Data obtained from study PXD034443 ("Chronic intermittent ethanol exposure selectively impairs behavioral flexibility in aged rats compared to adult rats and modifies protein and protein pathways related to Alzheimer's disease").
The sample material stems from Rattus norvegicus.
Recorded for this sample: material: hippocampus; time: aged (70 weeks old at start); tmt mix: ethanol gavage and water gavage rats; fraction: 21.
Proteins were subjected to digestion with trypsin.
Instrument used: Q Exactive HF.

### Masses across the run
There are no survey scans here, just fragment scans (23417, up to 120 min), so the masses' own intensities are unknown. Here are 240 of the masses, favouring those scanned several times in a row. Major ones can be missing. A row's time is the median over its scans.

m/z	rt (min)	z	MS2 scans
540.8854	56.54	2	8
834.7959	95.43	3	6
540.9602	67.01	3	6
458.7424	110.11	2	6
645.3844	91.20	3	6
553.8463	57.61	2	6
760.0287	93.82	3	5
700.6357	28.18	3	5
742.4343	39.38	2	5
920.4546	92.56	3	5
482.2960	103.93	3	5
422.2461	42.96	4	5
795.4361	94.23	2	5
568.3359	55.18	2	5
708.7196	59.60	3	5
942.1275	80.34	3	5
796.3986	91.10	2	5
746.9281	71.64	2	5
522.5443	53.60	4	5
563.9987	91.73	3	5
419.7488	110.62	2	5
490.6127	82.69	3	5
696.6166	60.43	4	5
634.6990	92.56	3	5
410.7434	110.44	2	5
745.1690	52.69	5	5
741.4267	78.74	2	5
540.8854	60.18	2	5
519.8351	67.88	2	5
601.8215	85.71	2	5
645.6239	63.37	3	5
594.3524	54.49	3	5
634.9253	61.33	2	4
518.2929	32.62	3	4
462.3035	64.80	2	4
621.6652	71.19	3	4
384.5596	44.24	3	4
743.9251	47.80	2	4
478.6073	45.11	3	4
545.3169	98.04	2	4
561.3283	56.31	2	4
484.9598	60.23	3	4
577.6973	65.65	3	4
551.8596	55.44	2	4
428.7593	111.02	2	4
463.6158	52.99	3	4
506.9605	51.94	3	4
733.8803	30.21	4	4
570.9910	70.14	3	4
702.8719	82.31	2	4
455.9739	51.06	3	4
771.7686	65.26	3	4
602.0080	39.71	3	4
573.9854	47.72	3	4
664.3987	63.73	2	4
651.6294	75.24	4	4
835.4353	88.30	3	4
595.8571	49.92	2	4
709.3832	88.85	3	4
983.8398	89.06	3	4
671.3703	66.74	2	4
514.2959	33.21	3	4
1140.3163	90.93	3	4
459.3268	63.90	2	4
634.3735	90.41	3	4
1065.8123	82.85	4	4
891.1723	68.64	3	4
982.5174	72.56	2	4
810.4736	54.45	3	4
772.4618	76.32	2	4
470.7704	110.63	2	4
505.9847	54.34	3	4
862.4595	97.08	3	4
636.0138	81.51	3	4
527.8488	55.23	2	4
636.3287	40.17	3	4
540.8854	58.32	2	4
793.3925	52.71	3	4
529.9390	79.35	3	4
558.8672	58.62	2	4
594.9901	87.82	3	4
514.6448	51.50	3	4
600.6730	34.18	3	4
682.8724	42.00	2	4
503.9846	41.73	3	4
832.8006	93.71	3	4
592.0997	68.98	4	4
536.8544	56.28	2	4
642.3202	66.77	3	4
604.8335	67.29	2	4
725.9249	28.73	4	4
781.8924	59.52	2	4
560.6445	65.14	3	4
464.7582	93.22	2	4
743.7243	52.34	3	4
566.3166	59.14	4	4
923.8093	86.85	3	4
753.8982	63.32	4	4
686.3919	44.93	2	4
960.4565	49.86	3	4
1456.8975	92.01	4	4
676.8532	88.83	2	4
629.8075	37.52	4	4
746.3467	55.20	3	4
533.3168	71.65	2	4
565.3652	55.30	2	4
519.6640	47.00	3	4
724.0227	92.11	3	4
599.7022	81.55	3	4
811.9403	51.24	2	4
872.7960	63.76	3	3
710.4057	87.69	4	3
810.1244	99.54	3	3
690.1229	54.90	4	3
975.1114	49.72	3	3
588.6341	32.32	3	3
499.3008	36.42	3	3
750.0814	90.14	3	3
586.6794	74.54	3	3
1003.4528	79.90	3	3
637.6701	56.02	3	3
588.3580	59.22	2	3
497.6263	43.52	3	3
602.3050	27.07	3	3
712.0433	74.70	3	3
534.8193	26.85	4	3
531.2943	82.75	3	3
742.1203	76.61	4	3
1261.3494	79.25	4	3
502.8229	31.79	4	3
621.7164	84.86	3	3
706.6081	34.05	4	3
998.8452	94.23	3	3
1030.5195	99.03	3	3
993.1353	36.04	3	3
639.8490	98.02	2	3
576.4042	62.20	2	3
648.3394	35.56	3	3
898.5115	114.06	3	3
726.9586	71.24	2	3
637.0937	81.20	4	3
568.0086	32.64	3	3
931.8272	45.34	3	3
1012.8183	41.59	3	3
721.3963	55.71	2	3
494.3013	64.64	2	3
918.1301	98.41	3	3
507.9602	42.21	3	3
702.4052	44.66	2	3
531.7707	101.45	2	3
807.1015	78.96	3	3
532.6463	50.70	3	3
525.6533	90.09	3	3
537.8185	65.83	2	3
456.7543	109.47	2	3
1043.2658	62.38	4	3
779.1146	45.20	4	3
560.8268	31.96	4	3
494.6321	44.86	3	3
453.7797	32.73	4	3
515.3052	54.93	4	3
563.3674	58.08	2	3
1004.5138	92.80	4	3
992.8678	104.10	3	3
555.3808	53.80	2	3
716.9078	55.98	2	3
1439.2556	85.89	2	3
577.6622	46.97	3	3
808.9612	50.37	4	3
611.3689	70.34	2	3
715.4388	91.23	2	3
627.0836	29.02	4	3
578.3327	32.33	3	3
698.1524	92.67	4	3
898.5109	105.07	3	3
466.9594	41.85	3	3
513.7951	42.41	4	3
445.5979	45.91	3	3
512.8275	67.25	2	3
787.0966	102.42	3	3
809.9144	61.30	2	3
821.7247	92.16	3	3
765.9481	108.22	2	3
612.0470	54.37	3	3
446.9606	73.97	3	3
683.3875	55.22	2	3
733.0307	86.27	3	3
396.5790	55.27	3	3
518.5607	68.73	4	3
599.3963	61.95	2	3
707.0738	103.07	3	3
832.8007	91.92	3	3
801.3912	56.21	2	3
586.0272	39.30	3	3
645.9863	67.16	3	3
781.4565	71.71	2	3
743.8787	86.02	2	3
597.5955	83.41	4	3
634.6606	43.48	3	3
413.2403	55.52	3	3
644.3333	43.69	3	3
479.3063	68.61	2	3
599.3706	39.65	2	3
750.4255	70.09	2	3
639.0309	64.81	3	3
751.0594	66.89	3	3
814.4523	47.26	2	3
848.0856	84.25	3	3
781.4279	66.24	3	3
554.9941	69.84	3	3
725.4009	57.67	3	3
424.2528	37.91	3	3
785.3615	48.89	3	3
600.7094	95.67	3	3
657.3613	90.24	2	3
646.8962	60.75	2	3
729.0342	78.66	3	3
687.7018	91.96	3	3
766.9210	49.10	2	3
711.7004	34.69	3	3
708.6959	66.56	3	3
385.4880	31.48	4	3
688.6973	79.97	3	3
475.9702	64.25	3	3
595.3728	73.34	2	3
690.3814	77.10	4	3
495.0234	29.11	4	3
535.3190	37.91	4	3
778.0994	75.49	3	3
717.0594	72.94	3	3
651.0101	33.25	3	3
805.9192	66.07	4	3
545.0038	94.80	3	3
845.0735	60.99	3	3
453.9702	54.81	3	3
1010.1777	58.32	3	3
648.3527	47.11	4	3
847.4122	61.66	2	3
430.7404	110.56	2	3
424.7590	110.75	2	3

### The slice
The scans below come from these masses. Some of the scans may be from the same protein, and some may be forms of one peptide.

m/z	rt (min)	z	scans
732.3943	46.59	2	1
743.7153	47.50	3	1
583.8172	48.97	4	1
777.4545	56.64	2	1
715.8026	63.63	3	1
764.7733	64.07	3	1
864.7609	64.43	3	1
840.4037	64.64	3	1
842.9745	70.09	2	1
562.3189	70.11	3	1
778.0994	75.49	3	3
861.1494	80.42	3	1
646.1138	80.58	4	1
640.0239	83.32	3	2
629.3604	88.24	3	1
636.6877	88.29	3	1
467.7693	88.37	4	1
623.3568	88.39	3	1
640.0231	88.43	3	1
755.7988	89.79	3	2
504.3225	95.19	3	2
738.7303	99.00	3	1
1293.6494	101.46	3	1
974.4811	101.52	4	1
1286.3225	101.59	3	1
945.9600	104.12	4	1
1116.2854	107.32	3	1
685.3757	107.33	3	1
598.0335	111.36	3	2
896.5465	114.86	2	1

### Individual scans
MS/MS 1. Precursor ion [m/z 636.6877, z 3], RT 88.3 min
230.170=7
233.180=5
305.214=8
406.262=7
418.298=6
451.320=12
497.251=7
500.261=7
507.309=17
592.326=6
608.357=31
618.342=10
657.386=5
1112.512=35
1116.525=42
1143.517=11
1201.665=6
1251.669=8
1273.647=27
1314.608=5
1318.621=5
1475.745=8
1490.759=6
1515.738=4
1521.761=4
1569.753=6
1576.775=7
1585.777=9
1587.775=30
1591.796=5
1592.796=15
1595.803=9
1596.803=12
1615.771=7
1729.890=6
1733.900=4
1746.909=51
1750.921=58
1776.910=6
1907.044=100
Fragment assignments: nothing assigned
Top candidate: unknown

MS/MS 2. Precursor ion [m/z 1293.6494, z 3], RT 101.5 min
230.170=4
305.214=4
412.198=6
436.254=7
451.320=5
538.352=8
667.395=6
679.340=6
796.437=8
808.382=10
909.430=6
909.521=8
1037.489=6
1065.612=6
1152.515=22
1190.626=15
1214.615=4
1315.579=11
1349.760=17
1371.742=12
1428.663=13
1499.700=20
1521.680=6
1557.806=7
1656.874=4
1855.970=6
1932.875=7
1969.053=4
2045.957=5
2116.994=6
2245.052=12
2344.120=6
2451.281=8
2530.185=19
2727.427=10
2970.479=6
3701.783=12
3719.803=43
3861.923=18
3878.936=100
Fragment assignments: 3878.936 (p), 1152.515 (b8), 1499.700 (b11), 2530.185 (b20), 1349.760 (y11), 1190.626 (y20(2+)), 1428.663 (b10), 1315.579 (b9), 808.382 (b4), 2727.427 (y23), 538.352 (y2), 2451.281 (y21), 796.437 (y4), 909.521 (y5), 1557.806 (y13), 436.254 (b1), 909.430 (b5), 667.395 (y3), 412.198 (int. PWQ), 1855.970 (y16), 1065.612 (y7), 679.340 (b3), 1037.489 (b7), 451.320 (y1), 1656.874 (y14), 305.214 (intact tag), 1969.053 (y17)
Top candidate: [TMTpro]-MNEETGADYLAPWQLAQVADGGGLGVIEESK[TMTpro] with a sodium ion in place of a proton (+21.982 Da) (unlocalised)
Reliability: 90%

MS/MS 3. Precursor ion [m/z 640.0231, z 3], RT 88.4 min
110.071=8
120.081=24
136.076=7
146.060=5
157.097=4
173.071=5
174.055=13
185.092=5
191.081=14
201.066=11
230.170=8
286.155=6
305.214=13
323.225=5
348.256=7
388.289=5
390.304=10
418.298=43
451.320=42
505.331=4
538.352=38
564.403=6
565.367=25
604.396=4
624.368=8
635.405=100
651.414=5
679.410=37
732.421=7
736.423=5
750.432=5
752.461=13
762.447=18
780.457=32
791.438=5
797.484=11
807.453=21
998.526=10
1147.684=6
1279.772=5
Fragment assignments: 635.405 (y3), 418.298 (b1), 451.320 (y1), 538.352 (y2), 679.410 (b3), 780.457 (b4), 565.367 (b2), 120.081 (imm F), 807.453 (y5), 762.447 (b4-H2O), 305.214 (intact tag), 752.461 (a4), 998.526 (b5), 390.304 (a1), 732.421 (y4-H2O), 750.432 (y4), 185.092 (int. PS), 651.414 (a3), 157.097 (int. PS-CO)
Top candidate: [TMTpro]-IFNTW[Dioxidation]LGDPSK[TMTpro]
Reliability: 90%

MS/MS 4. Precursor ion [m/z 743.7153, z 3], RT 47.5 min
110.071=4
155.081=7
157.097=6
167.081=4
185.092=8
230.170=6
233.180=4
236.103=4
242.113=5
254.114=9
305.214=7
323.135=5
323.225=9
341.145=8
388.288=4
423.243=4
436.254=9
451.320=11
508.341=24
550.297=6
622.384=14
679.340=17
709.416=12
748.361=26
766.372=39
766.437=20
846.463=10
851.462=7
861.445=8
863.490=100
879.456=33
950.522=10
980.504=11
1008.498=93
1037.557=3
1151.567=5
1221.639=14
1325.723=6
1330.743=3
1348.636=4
Fragment assignments: 863.490 (y6), 1008.498 (b6), 766.372 (b4), 879.456 (b5), 748.361 (b4-H2O), 508.341 (y2), 766.437 (y5), 679.340 (b3), 1221.639 (y10), 622.384 (y3), 709.416 (y4), 451.320 (y1), 980.504 (a6), 950.522 (y7), 846.463 (y6-NH3), 436.254 (b1), 185.092 (int. PS), 861.445 (b5-H2O), 851.462 (a5), 305.214 (intact tag), 155.081 (int. PG), 157.097 (int. PS-CO), 550.297 (b2), 242.113 (int. SPG), 423.243 (y6-H2O(2+)), 167.081 (int. PS-H2O), 1348.636 (b10-H2O), 1037.557 (y8)
Top candidate: [TMTpro]-MNESLEPSSSPGSNGK[TMTpro]
Reliability: 99%

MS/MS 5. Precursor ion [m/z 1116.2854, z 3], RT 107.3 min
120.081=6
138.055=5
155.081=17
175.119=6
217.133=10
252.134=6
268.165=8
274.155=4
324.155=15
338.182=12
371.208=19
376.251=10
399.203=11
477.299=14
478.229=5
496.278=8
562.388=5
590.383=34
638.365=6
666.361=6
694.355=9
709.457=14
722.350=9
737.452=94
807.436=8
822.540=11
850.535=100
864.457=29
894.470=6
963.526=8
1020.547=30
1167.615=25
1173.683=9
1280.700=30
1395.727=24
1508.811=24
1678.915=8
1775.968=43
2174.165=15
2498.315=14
Fragment assignments: 850.535 (b5), 737.452 (b4), 1775.968 (y17), 590.383 (b3), 1020.547 (y10), 1280.700 (y12), 864.457 (y8), 1167.615 (y11), 1508.811 (y14), 1395.727 (y13), 155.081 (int. PG), 324.155 (int. PPE), 2174.165 (y21), 709.457 (a4), 477.299 (b2), 338.182 (y2), 822.540 (a5), 399.203 (int. PGPF), 376.251 (b1), 1173.683 (b8), 496.278 (int. PGIID), 807.436 (y7), 268.165 (int. PGI), 963.526 (y9), 1678.915 (y16), 120.081 (imm F), 175.119 (y1), 252.134 (int. PGP), 478.229 (int. PPEPG), 562.388 (a3)
Top candidate: [TMTpro]-ATLFLPPEPGPFPGIIDLFGVGGGLLEYR
Reliability: 99%

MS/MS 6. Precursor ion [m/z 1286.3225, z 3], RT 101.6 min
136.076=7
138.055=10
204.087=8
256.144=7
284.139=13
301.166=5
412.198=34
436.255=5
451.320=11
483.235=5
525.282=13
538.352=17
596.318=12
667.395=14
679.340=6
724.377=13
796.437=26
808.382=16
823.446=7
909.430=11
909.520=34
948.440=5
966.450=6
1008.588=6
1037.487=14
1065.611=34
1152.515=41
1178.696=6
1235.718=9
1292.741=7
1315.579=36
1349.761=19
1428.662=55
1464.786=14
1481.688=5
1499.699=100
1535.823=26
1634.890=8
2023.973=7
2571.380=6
Against scan 2, this peptide measures about 21.98 Da lighter. Recurring here: that scan's b11, y1, y2, y3, y4, y5, y7 and y11. Moved by the same mass: scan 2's y13 to 1535.823, y14 to 1634.890.
Fragment assignments: 1499.699 (b11), 1428.662 (b10), 1152.515 (b8), 1315.579 (b9), 909.520 (y5), 1065.611 (y7), 412.198 (int. PWQ), 796.437 (y4), 1535.823 (y13), 1349.761 (y11), 538.352 (y2), 808.382 (b4), 1037.487 (b7), 667.395 (y3), 1464.786 (y12), 525.282 (int. PWQL), 284.139 (int. PW), 724.377 (y12-NH3(2+)), 596.318 (int. PWQLA), 451.320 (y1), 909.430 (b5), 1235.718 (y9), 1634.890 (y14), 136.076 (imm Y), 256.144 (int. PW-CO), 1292.741 (y10), 2023.973 (b15), 679.340 (b3), 1008.588 (y6), 966.450 (b6), 1178.696 (y8), 1481.688 (b11-H2O), 483.235 (int. APWQ), 948.440 (b6-H2O), 436.255 (b1)
Top candidate: [TMTpro]-MNEETGADYLAPWQLAQVADGGGLGVIEESK[TMTpro]
Reliability: 99%

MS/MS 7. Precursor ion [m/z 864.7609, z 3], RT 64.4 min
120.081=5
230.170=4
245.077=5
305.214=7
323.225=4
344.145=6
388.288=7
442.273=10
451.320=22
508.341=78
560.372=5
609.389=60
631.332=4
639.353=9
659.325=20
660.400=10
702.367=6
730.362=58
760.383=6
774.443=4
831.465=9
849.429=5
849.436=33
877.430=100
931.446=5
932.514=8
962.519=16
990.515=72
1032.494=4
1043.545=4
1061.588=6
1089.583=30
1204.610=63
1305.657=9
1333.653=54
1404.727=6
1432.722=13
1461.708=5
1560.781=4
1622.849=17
Fragment assignments: 877.430 (b5), 508.341 (y2), 990.515 (b6), 1204.610 (b8), 609.389 (y3), 730.362 (b4), 1333.653 (b9), 849.436 (a5), 1089.583 (b7), 451.320 (y1), 659.325 (b3), 962.519 (a6), 1432.722 (b10), 442.273 (b1), 1305.657 (a9), 305.214 (intact tag), 760.383 (y4), 1061.588 (a7), 1404.727 (a10), 702.367 (a4), 344.145 (int. VDE), 245.077 (int. DE), 931.446 (y7), 120.081 (imm F), 631.332 (a3), 1032.494 (y8), 1560.781 (b11)
Top candidate: [TMTpro]-HGC[Carbamidomethyl]AFLVDEVQTGGGC[Trioxidation]TGK[TMTpro]
Reliability: 90%

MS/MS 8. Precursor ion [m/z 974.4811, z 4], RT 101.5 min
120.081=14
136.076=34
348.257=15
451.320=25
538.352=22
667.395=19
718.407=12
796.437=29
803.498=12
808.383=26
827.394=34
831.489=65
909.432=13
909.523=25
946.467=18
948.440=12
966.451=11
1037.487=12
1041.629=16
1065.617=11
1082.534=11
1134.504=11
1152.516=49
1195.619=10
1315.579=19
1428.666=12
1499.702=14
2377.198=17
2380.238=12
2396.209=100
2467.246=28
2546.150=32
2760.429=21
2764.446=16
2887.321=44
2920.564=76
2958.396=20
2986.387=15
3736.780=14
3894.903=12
Compared with scan 6, the neutral mass is about 37.95 Da heavier. The peaks in common include scan 6's b10, b11, y1, y2, y3, y4, y5 and y7.
Fragment assignments: 2396.209 (y20), 1152.516 (b8), 2887.321 (b25), 136.076 (imm Y), 2546.150 (b20), 796.437 (y4), 2467.246 (y21), 808.383 (b4), 451.320 (y1), 909.523 (y5), 538.352 (y2), 2958.396 (a26), 1315.579 (b9), 667.395 (y3), 2986.387 (b26), 1499.702 (b11), 909.432 (b5), 1037.487 (b7), 948.440 (b6-H2O), 1428.666 (b10), 3894.903 (p), 966.451 (b6), 1134.504 (b8-H2O), 1065.617 (y7)
Top candidate: [TMTpro]-MNEETGADYLAPWQLAQVADGGGLGVIEESK[TMTpro], carrying a calcium ion in place of two protons (+37.947 Da) at an undetermined site
Reliability: 90%

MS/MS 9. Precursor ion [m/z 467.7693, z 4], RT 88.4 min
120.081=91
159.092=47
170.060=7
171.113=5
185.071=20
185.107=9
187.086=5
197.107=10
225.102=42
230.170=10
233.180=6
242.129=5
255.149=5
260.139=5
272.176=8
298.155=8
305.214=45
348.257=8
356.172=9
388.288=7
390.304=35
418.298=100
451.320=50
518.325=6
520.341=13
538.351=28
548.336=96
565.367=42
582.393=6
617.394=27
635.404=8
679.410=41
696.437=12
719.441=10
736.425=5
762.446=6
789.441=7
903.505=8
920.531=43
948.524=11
Fragment assignments: nothing assigned
Top candidate: unknown

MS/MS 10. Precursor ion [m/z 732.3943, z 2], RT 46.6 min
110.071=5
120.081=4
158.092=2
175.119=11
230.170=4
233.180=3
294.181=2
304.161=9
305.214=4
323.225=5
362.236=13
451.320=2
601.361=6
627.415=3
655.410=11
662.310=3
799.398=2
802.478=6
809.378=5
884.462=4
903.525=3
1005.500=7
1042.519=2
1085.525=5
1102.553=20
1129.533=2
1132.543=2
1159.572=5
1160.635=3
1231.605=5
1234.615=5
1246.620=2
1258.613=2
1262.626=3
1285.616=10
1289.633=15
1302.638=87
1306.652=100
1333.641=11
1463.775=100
Fragment assignments: 1463.775 (p), 1102.553 (y9), 362.236 (b1), 655.410 (b4), 175.119 (y1), 304.161 (y2), 1005.500 (y8), 802.478 (b5), 1085.525 (y9-NH3), 809.378 (y6), 305.214 (intact tag), 120.081 (imm F), 627.415 (a4), 903.525 (b6), 1160.635 (b8), 662.310 (y5), 294.181 (int. PPV), 158.092 (y1-NH3)
Top candidate: [TMTpro]-GPPVFTQEER
Reliability: 99%

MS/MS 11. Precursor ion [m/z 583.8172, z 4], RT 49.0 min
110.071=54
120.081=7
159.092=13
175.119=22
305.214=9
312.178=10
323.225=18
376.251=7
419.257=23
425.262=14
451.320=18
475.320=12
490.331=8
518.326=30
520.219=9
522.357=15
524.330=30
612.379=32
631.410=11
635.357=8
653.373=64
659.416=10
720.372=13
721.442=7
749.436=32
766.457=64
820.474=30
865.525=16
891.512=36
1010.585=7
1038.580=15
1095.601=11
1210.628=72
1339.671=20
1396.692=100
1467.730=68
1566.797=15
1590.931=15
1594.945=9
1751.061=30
Fragment assignments: 1396.692 (b11), 1210.628 (b9), 1467.730 (b12), 653.373 (y5), 766.457 (y6), 110.071 (imm H), 891.512 (b6), 612.379 (b3), 749.436 (b4), 820.474 (b5), 524.330 (y4), 175.119 (y1), 1339.671 (b10), 865.525 (y7), 1038.580 (b7), 1566.797 (b13), 425.262 (y3), 475.320 (b2), 1095.601 (b8), 312.178 (y2), 305.214 (intact tag), 635.357 (y5-H2O), 721.442 (a4), 1010.585 (a7), 120.081 (imm F), 376.251 (b1)
Top candidate: [TMTpro]-AVHHAAFGDEGAVIEVLHR
Reliability: 99%

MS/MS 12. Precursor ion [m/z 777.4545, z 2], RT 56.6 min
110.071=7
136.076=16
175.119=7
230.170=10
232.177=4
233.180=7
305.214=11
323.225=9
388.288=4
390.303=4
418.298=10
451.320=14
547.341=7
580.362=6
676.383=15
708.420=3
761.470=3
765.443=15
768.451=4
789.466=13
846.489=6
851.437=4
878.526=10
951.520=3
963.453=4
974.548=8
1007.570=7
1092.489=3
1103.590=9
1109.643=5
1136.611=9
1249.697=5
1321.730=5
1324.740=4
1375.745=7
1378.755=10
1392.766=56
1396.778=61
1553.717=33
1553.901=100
Fragment assignments: 1553.901 (p), 676.383 (b3), 765.443 (y4), 451.320 (y1), 789.466 (b4), 305.214 (intact tag), 418.298 (b1), 878.526 (y5), 1103.590 (b7), 1136.611 (y7), 974.548 (b6), 1007.570 (y6), 547.341 (b2), 580.362 (y2), 846.489 (b5), 390.303 (a1), 768.451 (p-H2O(2+)), 708.420 (y3), 761.470 (a4)
Top candidate: [TMTpro]-LEELGQEK[TMTpro]
Reliability: 99%

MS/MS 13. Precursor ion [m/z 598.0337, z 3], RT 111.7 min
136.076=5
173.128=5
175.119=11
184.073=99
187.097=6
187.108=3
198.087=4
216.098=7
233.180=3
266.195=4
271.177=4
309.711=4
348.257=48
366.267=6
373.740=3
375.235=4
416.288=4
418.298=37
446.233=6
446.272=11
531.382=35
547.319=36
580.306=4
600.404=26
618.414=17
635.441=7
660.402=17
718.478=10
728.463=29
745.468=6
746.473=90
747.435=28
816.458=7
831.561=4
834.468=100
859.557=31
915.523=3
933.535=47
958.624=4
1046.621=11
Fragment assignments: 834.468 (y8), 746.473 (b4), 933.535 (y9), 418.298 (b1), 547.319 (y5), 531.382 (b2), 859.557 (b5), 728.463 (b4-H2O), 747.435 (y7), 600.404 (b3-H2O), 618.414 (b3), 660.402 (y6), 446.272 (y4), 1046.621 (y10), 175.119 (y1), 718.478 (a4), 216.098 (int. SQ), 816.458 (y8-H2O), 375.235 (y3), 831.561 (a5), 198.087 (int. SQ-H2O), 271.177 (y2-NH3), 958.624 (b6), 915.523 (y9-H2O), 187.108 (int. VS)
Top candidate: [TMTpro]-LISQIVSSITASLR
Reliability: 99%

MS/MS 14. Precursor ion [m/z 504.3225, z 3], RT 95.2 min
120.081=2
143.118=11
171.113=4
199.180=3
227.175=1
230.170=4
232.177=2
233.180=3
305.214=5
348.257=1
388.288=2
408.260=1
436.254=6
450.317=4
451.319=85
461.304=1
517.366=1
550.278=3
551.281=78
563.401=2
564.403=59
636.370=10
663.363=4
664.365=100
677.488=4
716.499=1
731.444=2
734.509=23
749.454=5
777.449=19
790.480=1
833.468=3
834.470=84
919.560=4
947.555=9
Fragment assignments: 664.365 (b3), 451.319 (y1), 834.470 (b5), 551.281 (b2), 564.403 (y2), 734.509 (y4), 777.449 (b4), 143.118 (int. IG-CO), 636.370 (a3), 947.555 (b6), 436.254 (b1), 749.454 (a4), 305.214 (intact tag), 171.113 (int. IG), 677.488 (y3), 919.560 (a6), 199.180 (int. LI-CO), 408.260 (a1), 716.499 (y4-H2O), 227.175 (int. LI)
Top candidate: [TMTpro]-MDLIGLLK[TMTpro]
Reliability: 99%

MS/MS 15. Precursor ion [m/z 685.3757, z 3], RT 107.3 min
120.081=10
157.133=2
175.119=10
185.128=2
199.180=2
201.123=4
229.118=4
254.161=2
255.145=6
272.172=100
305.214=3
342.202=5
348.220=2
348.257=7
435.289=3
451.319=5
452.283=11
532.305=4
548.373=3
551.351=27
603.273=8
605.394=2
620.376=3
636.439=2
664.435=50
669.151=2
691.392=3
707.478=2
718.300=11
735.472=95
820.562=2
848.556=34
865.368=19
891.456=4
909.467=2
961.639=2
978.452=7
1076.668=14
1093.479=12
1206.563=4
Fragment assignments: 272.172 (y2), 735.472 (b4), 664.435 (b3), 848.556 (b5), 551.351 (b2), 865.368 (y7), 1076.668 (b7), 1093.479 (y9), 718.300 (y6), 452.283 (b1), 175.119 (y1), 120.081 (imm F), 603.273 (y5), 978.452 (y8), 255.145 (y2-NH3), 342.202 (int. LLD), 1206.563 (y10), 229.118 (int. LD), 201.123 (int. LD-CO), 305.214 (intact tag), 707.478 (a4), 157.133 (int. LA-CO), 185.128 (int. LA), 636.439 (a3), 820.562 (a5), 961.639 (b6), 254.161 (y2-H2O)
Top candidate: [TMTpro]-FVLALLDLFDSEDPR
Reliability: 99%

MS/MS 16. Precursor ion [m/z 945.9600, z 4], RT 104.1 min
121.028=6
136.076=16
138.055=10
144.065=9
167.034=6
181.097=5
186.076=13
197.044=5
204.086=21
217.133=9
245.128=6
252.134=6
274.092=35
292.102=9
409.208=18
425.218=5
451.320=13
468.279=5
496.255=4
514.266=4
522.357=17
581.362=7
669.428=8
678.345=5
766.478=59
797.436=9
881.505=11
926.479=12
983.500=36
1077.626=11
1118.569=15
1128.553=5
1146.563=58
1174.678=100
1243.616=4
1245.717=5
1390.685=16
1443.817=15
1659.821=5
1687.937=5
Fragment assignments: nothing assigned
Top candidate: no reliable match

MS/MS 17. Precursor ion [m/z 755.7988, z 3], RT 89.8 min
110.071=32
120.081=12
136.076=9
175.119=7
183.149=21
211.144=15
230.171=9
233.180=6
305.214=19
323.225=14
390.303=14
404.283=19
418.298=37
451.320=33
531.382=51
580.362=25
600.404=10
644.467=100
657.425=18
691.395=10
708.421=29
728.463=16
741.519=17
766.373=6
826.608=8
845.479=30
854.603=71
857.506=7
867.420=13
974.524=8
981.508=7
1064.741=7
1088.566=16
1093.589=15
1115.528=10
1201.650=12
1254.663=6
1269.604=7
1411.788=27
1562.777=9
Fragment assignments: 644.467 (b3), 854.603 (b5), 531.382 (b2), 418.298 (b1), 451.320 (y1), 110.071 (imm H), 845.479 (y4), 708.421 (y3), 1411.788 (y9), 580.362 (y2), 183.149 (int. LP-CO), 305.214 (intact tag), 741.519 (b4), 1088.566 (y6), 211.144 (int. LP), 390.303 (a1), 1201.650 (y7), 691.395 (y3-NH3), 826.608 (a5), 974.524 (y5), 1064.741 (b7)
Top candidate: [TMTpro]-ILLPLPILNEHQEK[TMTpro]
Reliability: 99%
Looks chimeric with: [TMTpro]-VPVGAESQVLLTYEEVAR/3 at m/z 755.42, with 175.119 (y1), 600.404 (b3), 657.425 (b4), 728.463 (b5), 766.373 (y6), 857.506 (b6), 867.420 (y7), 1093.589 (y9)

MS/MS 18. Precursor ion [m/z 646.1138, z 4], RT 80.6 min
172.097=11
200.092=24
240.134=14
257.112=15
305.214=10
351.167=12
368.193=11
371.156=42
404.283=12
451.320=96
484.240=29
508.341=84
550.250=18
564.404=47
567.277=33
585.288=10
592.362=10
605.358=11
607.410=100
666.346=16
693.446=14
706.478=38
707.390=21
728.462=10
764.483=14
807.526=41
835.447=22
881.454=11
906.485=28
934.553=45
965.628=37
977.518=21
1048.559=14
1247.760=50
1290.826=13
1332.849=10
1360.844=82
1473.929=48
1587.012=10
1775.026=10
Fragment assignments: 451.320 (y1), 564.404 (y2), 906.485 (b6), 835.447 (b5), 977.518 (b7), 707.390 (b4), 764.483 (y4), 1048.559 (b8), 693.446 (y3), 404.283 (b1), 305.214 (intact tag), 592.362 (b3)
Top candidate: [TMTpro]-VSTDQAAAEQLSLAQAELK[TMTpro]
Reliability: 99%

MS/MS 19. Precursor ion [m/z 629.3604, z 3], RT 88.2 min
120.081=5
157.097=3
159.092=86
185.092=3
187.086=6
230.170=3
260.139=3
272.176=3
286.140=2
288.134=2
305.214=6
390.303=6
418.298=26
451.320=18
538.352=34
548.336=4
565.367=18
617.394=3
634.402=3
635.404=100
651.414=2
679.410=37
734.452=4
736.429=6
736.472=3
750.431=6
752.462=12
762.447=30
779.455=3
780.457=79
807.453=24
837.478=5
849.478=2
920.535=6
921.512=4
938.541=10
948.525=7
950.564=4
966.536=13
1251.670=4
Against scan 3, the neutral mass is about 31.99 Da lighter. The peaks in common include that scan's b2, b3, b4, y1, y2, y3, y4 and y5. Moved by the same mass: scan 3's b5 to 966.536.
Fragment assignments: 635.404 (y3), 159.092 (imm W), 780.457 (b4), 679.410 (b3), 538.352 (y2), 762.447 (b4-H2O), 418.298 (b1), 807.453 (y5), 451.320 (y1), 565.367 (b2), 966.536 (b5), 752.462 (a4), 938.541 (a5), 948.525 (b5-H2O), 390.303 (a1), 920.535 (y6), 305.214 (intact tag), 750.431 (y4), 120.081 (imm F), 1251.670 (b8), 185.092 (int. PS), 157.097 (int. PS-CO), 617.394 (y3-H2O), 260.139 (int. TW-CO), 286.140 (int. LGD), 288.134 (int. TW), 651.414 (a3)
Top candidate: [TMTpro]-IFNTWLGDPSK[TMTpro]
Reliability: 99%

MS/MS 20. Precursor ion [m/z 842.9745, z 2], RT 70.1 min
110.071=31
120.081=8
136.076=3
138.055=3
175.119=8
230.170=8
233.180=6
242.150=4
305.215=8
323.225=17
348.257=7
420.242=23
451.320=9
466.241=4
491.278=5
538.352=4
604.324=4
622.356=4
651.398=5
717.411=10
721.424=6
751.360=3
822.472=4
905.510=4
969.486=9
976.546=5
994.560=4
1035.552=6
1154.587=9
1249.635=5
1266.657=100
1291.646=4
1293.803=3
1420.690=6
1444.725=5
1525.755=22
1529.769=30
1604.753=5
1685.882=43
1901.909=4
Fragment assignments: 451.320 (y1), 305.215 (intact tag), 348.257 (a1), 651.398 (y3), 491.278 (b2), 751.360 (b4)
Top candidate: [TMTpro]-ADMEGLIAEK[TMTpro]
Reliability: 85%

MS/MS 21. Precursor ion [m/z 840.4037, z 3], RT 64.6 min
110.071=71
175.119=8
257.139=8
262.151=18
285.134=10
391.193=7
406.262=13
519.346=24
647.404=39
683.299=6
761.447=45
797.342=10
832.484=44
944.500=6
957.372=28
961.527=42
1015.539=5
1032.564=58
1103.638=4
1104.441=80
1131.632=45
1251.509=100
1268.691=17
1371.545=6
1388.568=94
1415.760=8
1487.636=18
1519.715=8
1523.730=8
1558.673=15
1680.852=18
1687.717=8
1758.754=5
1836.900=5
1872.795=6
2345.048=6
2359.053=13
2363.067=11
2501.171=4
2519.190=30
Fragment assignments: 1251.509 (y9), 1388.568 (y10), 1104.441 (y8), 110.071 (imm H), 1032.564 (b7), 1131.632 (b8), 761.447 (b4), 832.484 (b5), 961.527 (b6), 647.404 (b3), 2519.190 (p), 957.372 (y7), 519.346 (b2), 262.151 (y2), 1487.636 (y11), 1268.691 (b9), 1558.673 (y12), 406.262 (b1), 285.134 (int. HF), 797.342 (y6), 175.119 (y1), 257.139 (int. HF-CO), 1687.717 (y13), 1415.760 (b10), 391.193 (y3), 1371.545 (y10-NH3), 944.500 (b6-NH3), 1872.795 (y15), 683.299 (y5), 1758.754 (y14), 1015.539 (b7-NH3), 1836.900 (b13), 1103.638 (a8)
Top candidate: [TMTpro]-TIQNAEAVHFFC[Carbamidomethyl]NYEESR
Reliability: 99%

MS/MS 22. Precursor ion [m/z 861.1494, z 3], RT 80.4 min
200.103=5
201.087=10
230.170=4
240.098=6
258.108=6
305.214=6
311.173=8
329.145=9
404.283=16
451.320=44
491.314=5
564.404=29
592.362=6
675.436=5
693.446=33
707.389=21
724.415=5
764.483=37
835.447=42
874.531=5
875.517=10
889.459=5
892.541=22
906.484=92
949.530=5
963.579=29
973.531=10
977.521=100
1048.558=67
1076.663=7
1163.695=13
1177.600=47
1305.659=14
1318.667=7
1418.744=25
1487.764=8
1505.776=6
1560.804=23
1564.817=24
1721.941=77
Same neutral mass as scan 18, in a different charge state and at about the same time. The peaks in common include scan 18's b5, b6, b7, b8, y1, y2, y3 and y4.
Fragment assignments: 977.521 (b7), 906.484 (b6), 1048.558 (b8), 1177.600 (b9), 451.320 (y1), 835.447 (b5), 764.483 (y4), 693.446 (y3), 564.404 (y2), 963.579 (y6), 1418.744 (b11), 892.541 (y5), 707.389 (b4), 404.283 (b1), 1305.659 (b10), 1163.695 (y8), 201.087 (int. AE), 875.517 (y5-NH3), 329.145 (int. AEQ), 1487.764 (b12-H2O), 1076.663 (y7), 240.098 (int. EQ-H2O), 305.214 (intact tag), 258.108 (int. EQ), 1505.776 (b12), 592.362 (b3), 874.531 (y5-H2O), 200.103 (int. QA), 949.530 (a7), 675.436 (y3-H2O), 889.459 (b6-NH3), 491.314 (b2)
Top candidate: [TMTpro]-VSTDQAAAEQLSLAQAELK[TMTpro]
Reliability: 99%

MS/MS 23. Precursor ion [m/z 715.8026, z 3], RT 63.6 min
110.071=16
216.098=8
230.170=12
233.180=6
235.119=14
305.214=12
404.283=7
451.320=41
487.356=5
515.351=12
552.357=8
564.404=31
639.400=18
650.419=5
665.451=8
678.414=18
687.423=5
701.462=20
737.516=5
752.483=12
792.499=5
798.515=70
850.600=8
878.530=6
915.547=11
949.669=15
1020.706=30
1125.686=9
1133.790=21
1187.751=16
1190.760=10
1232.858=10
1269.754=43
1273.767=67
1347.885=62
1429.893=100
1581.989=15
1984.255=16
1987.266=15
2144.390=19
Fragment assignments: 798.515 (y4), 1347.885 (b7), 451.320 (y1), 564.404 (y2), 1020.706 (b4), 1133.790 (b5), 701.462 (y3), 639.400 (y9-H2O(2+)), 110.071 (imm H), 1581.989 (b9), 949.669 (b3), 235.119 (int. PH), 305.214 (intact tag), 1232.858 (b6), 1125.686 (y7), 850.600 (b2), 737.516 (b1)
Top candidate: [TMTpro]-K[TMTpro]LVAIVDPHIK[TMTpro]
Reliability: 99%

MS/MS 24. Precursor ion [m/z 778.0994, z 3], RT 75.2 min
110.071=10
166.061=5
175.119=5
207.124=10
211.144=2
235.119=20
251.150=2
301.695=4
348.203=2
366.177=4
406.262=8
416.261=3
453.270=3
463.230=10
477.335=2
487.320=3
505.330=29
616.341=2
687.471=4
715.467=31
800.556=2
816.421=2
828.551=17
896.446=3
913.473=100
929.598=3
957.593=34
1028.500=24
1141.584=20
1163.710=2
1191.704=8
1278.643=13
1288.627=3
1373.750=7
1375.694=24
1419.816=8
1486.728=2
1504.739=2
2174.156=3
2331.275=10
Fragment assignments: 913.473 (y8), 957.593 (b6), 715.467 (b4), 505.330 (b2), 1375.694 (y12), 1028.500 (y9), 1141.584 (y10), 235.119 (int. PH), 828.551 (b5), 1278.643 (y11), 463.230 (int. PHLD), 207.124 (int. PH-CO), 110.071 (imm H), 1419.816 (b10), 406.262 (b1), 1191.704 (b8), 175.119 (y1), 687.471 (a4), 366.177 (int. HLD), 416.261 (y3), 453.270 (int. PLLE), 487.320 (b2-H2O), 929.598 (a6), 896.446 (y8-NH3), 1504.739 (y13), 477.335 (a2), 1486.728 (y13-H2O), 348.203 (int. PHL), 251.150 (int. HL), 800.556 (a5), 211.144 (int. PL), 816.421 (y7), 1163.710 (a8), 616.341 (y5)
Top candidate: [TMTpro]-TVPLLEPHLDPEAAEQIR
Reliability: 99%

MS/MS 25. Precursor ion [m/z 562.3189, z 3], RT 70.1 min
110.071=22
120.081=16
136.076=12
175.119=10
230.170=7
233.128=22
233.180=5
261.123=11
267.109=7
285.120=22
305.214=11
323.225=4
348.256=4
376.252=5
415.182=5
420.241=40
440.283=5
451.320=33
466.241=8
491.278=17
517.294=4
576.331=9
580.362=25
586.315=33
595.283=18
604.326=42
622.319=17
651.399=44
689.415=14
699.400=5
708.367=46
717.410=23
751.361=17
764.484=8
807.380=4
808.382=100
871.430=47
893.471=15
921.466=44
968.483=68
The same neutral mass as scan 20, at another charge and at about the same time. Recurring here: that scan's b2, b4, y1 and y3.
Fragment assignments: 808.382 (b5), 651.399 (y3), 921.466 (b6), 451.320 (y1), 580.362 (y2), 622.319 (b3), 751.361 (b4), 491.278 (b2), 893.471 (a6), 305.214 (intact tag), 764.484 (y4), 376.252 (b1), 348.256 (a1)
Top candidate: [TMTpro]-ADMEGLIAEK[TMTpro]
Reliability: 99%

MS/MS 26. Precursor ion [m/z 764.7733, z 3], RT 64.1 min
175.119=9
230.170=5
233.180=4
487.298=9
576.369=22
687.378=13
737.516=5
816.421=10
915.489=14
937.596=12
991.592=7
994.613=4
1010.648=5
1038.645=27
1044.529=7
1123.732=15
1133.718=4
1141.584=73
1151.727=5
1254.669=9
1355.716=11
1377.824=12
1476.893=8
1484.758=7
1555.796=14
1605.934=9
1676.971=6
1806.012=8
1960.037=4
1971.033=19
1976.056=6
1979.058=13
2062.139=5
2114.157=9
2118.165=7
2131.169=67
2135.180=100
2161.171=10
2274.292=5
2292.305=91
Fragment assignments: 2292.305 (p), 1141.584 (y10), 1038.645 (b4), 576.369 (b5(2+)), 1123.732 (a5), 1555.796 (y14), 915.489 (y8), 687.378 (y6), 937.596 (b3), 1377.824 (b7), 1355.716 (y12), 816.421 (y7), 1605.934 (b9), 1254.669 (y11), 487.298 (y4), 175.119 (y1), 1806.012 (b11), 1476.893 (b8), 1044.529 (y9), 1484.758 (y13), 1676.971 (b10), 1010.648 (a4), 737.516 (b1), 1151.727 (b5), 1133.718 (b5-H2O)
Top candidate: [TMTpro]-K[TMTpro]AETLPEVEAELAQR
Reliability: 99%

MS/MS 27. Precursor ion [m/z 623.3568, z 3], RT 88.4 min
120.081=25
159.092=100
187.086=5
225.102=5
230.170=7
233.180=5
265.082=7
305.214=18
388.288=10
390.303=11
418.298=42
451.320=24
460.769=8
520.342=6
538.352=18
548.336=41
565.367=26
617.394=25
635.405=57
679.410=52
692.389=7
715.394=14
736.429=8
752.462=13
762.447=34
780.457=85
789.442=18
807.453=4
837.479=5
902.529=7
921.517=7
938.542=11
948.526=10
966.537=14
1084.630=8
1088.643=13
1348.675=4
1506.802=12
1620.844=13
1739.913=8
Relative to scan 19, the neutral mass is about 18.01 Da lighter. Recurring here: that scan's b1, b2, b3, b4, b5, y1, y2 and y3. Moved by the same mass: scan 19's y5 to 789.442, y6 to 902.529.
Fragment assignments: 159.092 (imm W), 780.457 (b4), 635.405 (y3), 679.410 (b3), 418.298 (b1), 762.447 (b4-H2O), 565.367 (b2), 120.081 (imm F), 617.394 (y3-H2O), 451.320 (y1), 538.352 (y2), 305.214 (intact tag), 789.442 (y5), 715.394 (y4-NH3), 966.537 (b5), 752.462 (a4), 938.542 (a5), 390.303 (a1), 948.526 (b5-H2O), 902.529 (y6), 520.342 (y2-H2O)
Top candidate: [TMTpro]-IFNTWLGD[Dehydrated]PSK[TMTpro]
Reliability: 85%

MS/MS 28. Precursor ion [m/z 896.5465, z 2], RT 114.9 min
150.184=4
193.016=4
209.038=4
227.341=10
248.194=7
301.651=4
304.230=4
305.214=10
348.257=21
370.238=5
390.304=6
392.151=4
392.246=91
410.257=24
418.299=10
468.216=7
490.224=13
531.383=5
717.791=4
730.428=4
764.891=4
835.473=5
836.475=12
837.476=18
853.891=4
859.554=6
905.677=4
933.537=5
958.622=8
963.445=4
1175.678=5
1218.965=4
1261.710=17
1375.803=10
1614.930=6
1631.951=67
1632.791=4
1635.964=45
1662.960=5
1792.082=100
The same neutral mass as scan 13, in a different charge state, but 3 min later. Recurring here: scan 13's b1, b2, b5, b6 and y9.
Fragment assignments: 1792.082 (p), 1261.710 (y12), 305.214 (intact tag), 418.299 (b1), 958.622 (b6), 859.554 (b5), 390.304 (a1), 933.537 (y9), 531.383 (b2)
Top candidate: [TMTpro]-LISQIVSSITASLR
Reliability: 90%

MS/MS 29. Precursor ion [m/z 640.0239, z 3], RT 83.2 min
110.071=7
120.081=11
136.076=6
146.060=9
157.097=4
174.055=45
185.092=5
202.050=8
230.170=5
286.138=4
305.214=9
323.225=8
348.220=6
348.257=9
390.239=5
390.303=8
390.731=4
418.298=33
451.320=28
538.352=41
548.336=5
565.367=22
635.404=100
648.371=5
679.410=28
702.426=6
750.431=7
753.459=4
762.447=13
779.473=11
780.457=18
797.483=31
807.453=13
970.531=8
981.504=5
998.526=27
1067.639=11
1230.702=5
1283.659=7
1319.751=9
Same precursor as scan 3, but 5 min earlier. Recurring here: that scan's b3, b4, b5, y1, y2, y3, y4 and y5.
Fragment assignments: 635.404 (y3), 538.352 (y2), 418.298 (b1), 451.320 (y1), 679.410 (b3), 998.526 (b5), 565.367 (b2), 780.457 (b4), 762.447 (b4-H2O), 807.453 (y5), 120.081 (imm F), 305.214 (intact tag), 390.303 (a1), 970.531 (a5), 750.431 (y4), 1283.659 (b8), 185.092 (int. PS), 981.504 (b5-NH3), 286.138 (int. LGD), 157.097 (int. PS-CO)
Top candidate: [TMTpro]-IFNTW[Dioxidation]LGDPSK[TMTpro]
Reliability: 90%

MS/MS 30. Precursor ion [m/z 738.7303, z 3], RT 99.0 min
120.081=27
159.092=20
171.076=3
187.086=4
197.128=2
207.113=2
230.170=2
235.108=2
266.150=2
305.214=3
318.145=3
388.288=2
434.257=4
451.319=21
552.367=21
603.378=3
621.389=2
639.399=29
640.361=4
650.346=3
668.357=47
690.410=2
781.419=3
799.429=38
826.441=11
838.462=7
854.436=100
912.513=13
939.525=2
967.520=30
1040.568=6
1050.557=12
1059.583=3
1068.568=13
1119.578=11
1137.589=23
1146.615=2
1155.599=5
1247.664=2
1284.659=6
Fragment assignments: 854.436 (b4), 668.357 (b3), 799.429 (y4), 967.520 (b5), 639.399 (y3), 120.081 (imm F), 1137.589 (b7-H2O), 451.319 (y1), 552.367 (y2), 159.092 (imm W), 912.513 (y5), 1068.568 (b6), 1050.557 (b6-H2O), 826.441 (a4), 1284.659 (b8-H2O), 1040.568 (a6), 1155.599 (b7), 434.257 (b1), 640.361 (a3), 1059.583 (y6), 305.214 (intact tag), 650.346 (b3-H2O), 781.419 (y4-H2O), 207.113 (int. SF-CO), 939.525 (a5), 1146.615 (y7), 235.108 (int. SF), 621.389 (y3-H2O), 1247.664 (y8)
Top candidate: [TMTpro]-ESFWITSFLC[Carbamidomethyl]STK[TMTpro]
Reliability: 99%

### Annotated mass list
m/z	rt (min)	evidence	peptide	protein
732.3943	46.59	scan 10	[TMTpro]-GPPVFTQEER	Pcyt2
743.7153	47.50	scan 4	[TMTpro]-MNESLEPSSSPGSNGK[TMTpro]	Rab3d
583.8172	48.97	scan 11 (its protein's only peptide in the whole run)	[TMTpro]-AVHHAAFGDEGAVIEVLHR	Mib1 (rests on one peptide)
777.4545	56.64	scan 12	[TMTpro]-LEELGQEK[TMTpro]	Golga4
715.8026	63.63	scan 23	[TMTpro]-K[TMTpro]LVAIVDPHIK[TMTpro]	Ganab
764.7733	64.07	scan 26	[TMTpro]-K[TMTpro]AETLPEVEAELAQR	Ppfia1
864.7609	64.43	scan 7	[TMTpro]-HGC[Carbamidomethyl]AFLVDEVQTGGGC[Trioxidation]TGK[TMTpro]	Abat
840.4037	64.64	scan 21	[TMTpro]-TIQNAEAVHFFC[Carbamidomethyl]NYEESR	Abat
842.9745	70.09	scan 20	[TMTpro]-ADMEGLIAEK[TMTpro]	Golga4
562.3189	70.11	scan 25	[TMTpro]-ADMEGLIAEK[TMTpro]	Golga4
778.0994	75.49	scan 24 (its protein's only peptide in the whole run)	[TMTpro]-TVPLLEPHLDPEAAEQIR	Ppp1r1a (rests on one peptide)
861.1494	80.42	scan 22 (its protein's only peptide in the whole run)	[TMTpro]-VSTDQAAAEQLSLAQAELK[TMTpro]	Fkbp15 (rests on one peptide)
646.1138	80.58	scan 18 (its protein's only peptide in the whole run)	[TMTpro]-VSTDQAAAEQLSLAQAELK[TMTpro]	Fkbp15 (rests on one peptide)
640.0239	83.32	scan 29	[TMTpro]-IFNTW[Dioxidation]LGDPSK[TMTpro]	Abat
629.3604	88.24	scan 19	[TMTpro]-IFNTWLGDPSK[TMTpro]	Abat
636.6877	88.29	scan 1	unknown	-
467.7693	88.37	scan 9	unknown	-
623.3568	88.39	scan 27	[TMTpro]-IFNTWLGD[Dehydrated]PSK[TMTpro]	Abat
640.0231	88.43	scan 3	[TMTpro]-IFNTW[Dioxidation]LGDPSK[TMTpro]	Abat
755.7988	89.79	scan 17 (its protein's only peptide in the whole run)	[TMTpro]-ILLPLPILNEHQEK[TMTpro]	Xaf1 (rests on one peptide)
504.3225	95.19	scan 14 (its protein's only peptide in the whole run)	[TMTpro]-MDLIGLLK[TMTpro]	Agpat4 (rests on one peptide)
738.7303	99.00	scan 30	[TMTpro]-ESFWITSFLC[Carbamidomethyl]STK[TMTpro]	Dock4
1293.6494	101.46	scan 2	[TMTpro]-MNEETGADYLAPWQLAQVADGGGLGVIEESK[TMTpro], carrying a sodium ion in place of a proton (+21.982 Da) at an undetermined site	Ptgr2
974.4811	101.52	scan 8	[TMTpro]-MNEETGADYLAPWQLAQVADGGGLGVIEESK[TMTpro] with a calcium ion in place of two protons (+37.947 Da) (unlocalised)	Ptgr2
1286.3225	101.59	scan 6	[TMTpro]-MNEETGADYLAPWQLAQVADGGGLGVIEESK[TMTpro]	Ptgr2
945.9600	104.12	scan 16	unknown	-
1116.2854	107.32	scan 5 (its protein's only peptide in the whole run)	[TMTpro]-ATLFLPPEPGPFPGIIDLFGVGGGLLEYR	Acot1 (rests on one peptide)
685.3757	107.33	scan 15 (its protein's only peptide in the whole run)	[TMTpro]-FVLALLDLFDSEDPR	Ppp2r5d (rests on one peptide)
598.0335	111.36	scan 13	[TMTpro]-LISQIVSSITASLR	Tuba1b (or a close relative)
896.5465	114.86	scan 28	[TMTpro]-LISQIVSSITASLR	Tuba1b (or a close relative)

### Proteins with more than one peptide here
- Scans 3, 7, 19, 21, 27 and 29: 3 peptides of 4-aminobutyrate aminotransferase, mitochondrial (Abat, P50554). These scans cover residues 64-81, 319-337 and 378-388 of its 500 residues.
- Scans 12, 20 and 25: 2 peptides of Golgin subfamily A member 4 (Golga4, Q5U4E6). These scans cover residues 1352-1361 and 1603-1610 of its 2259 residues.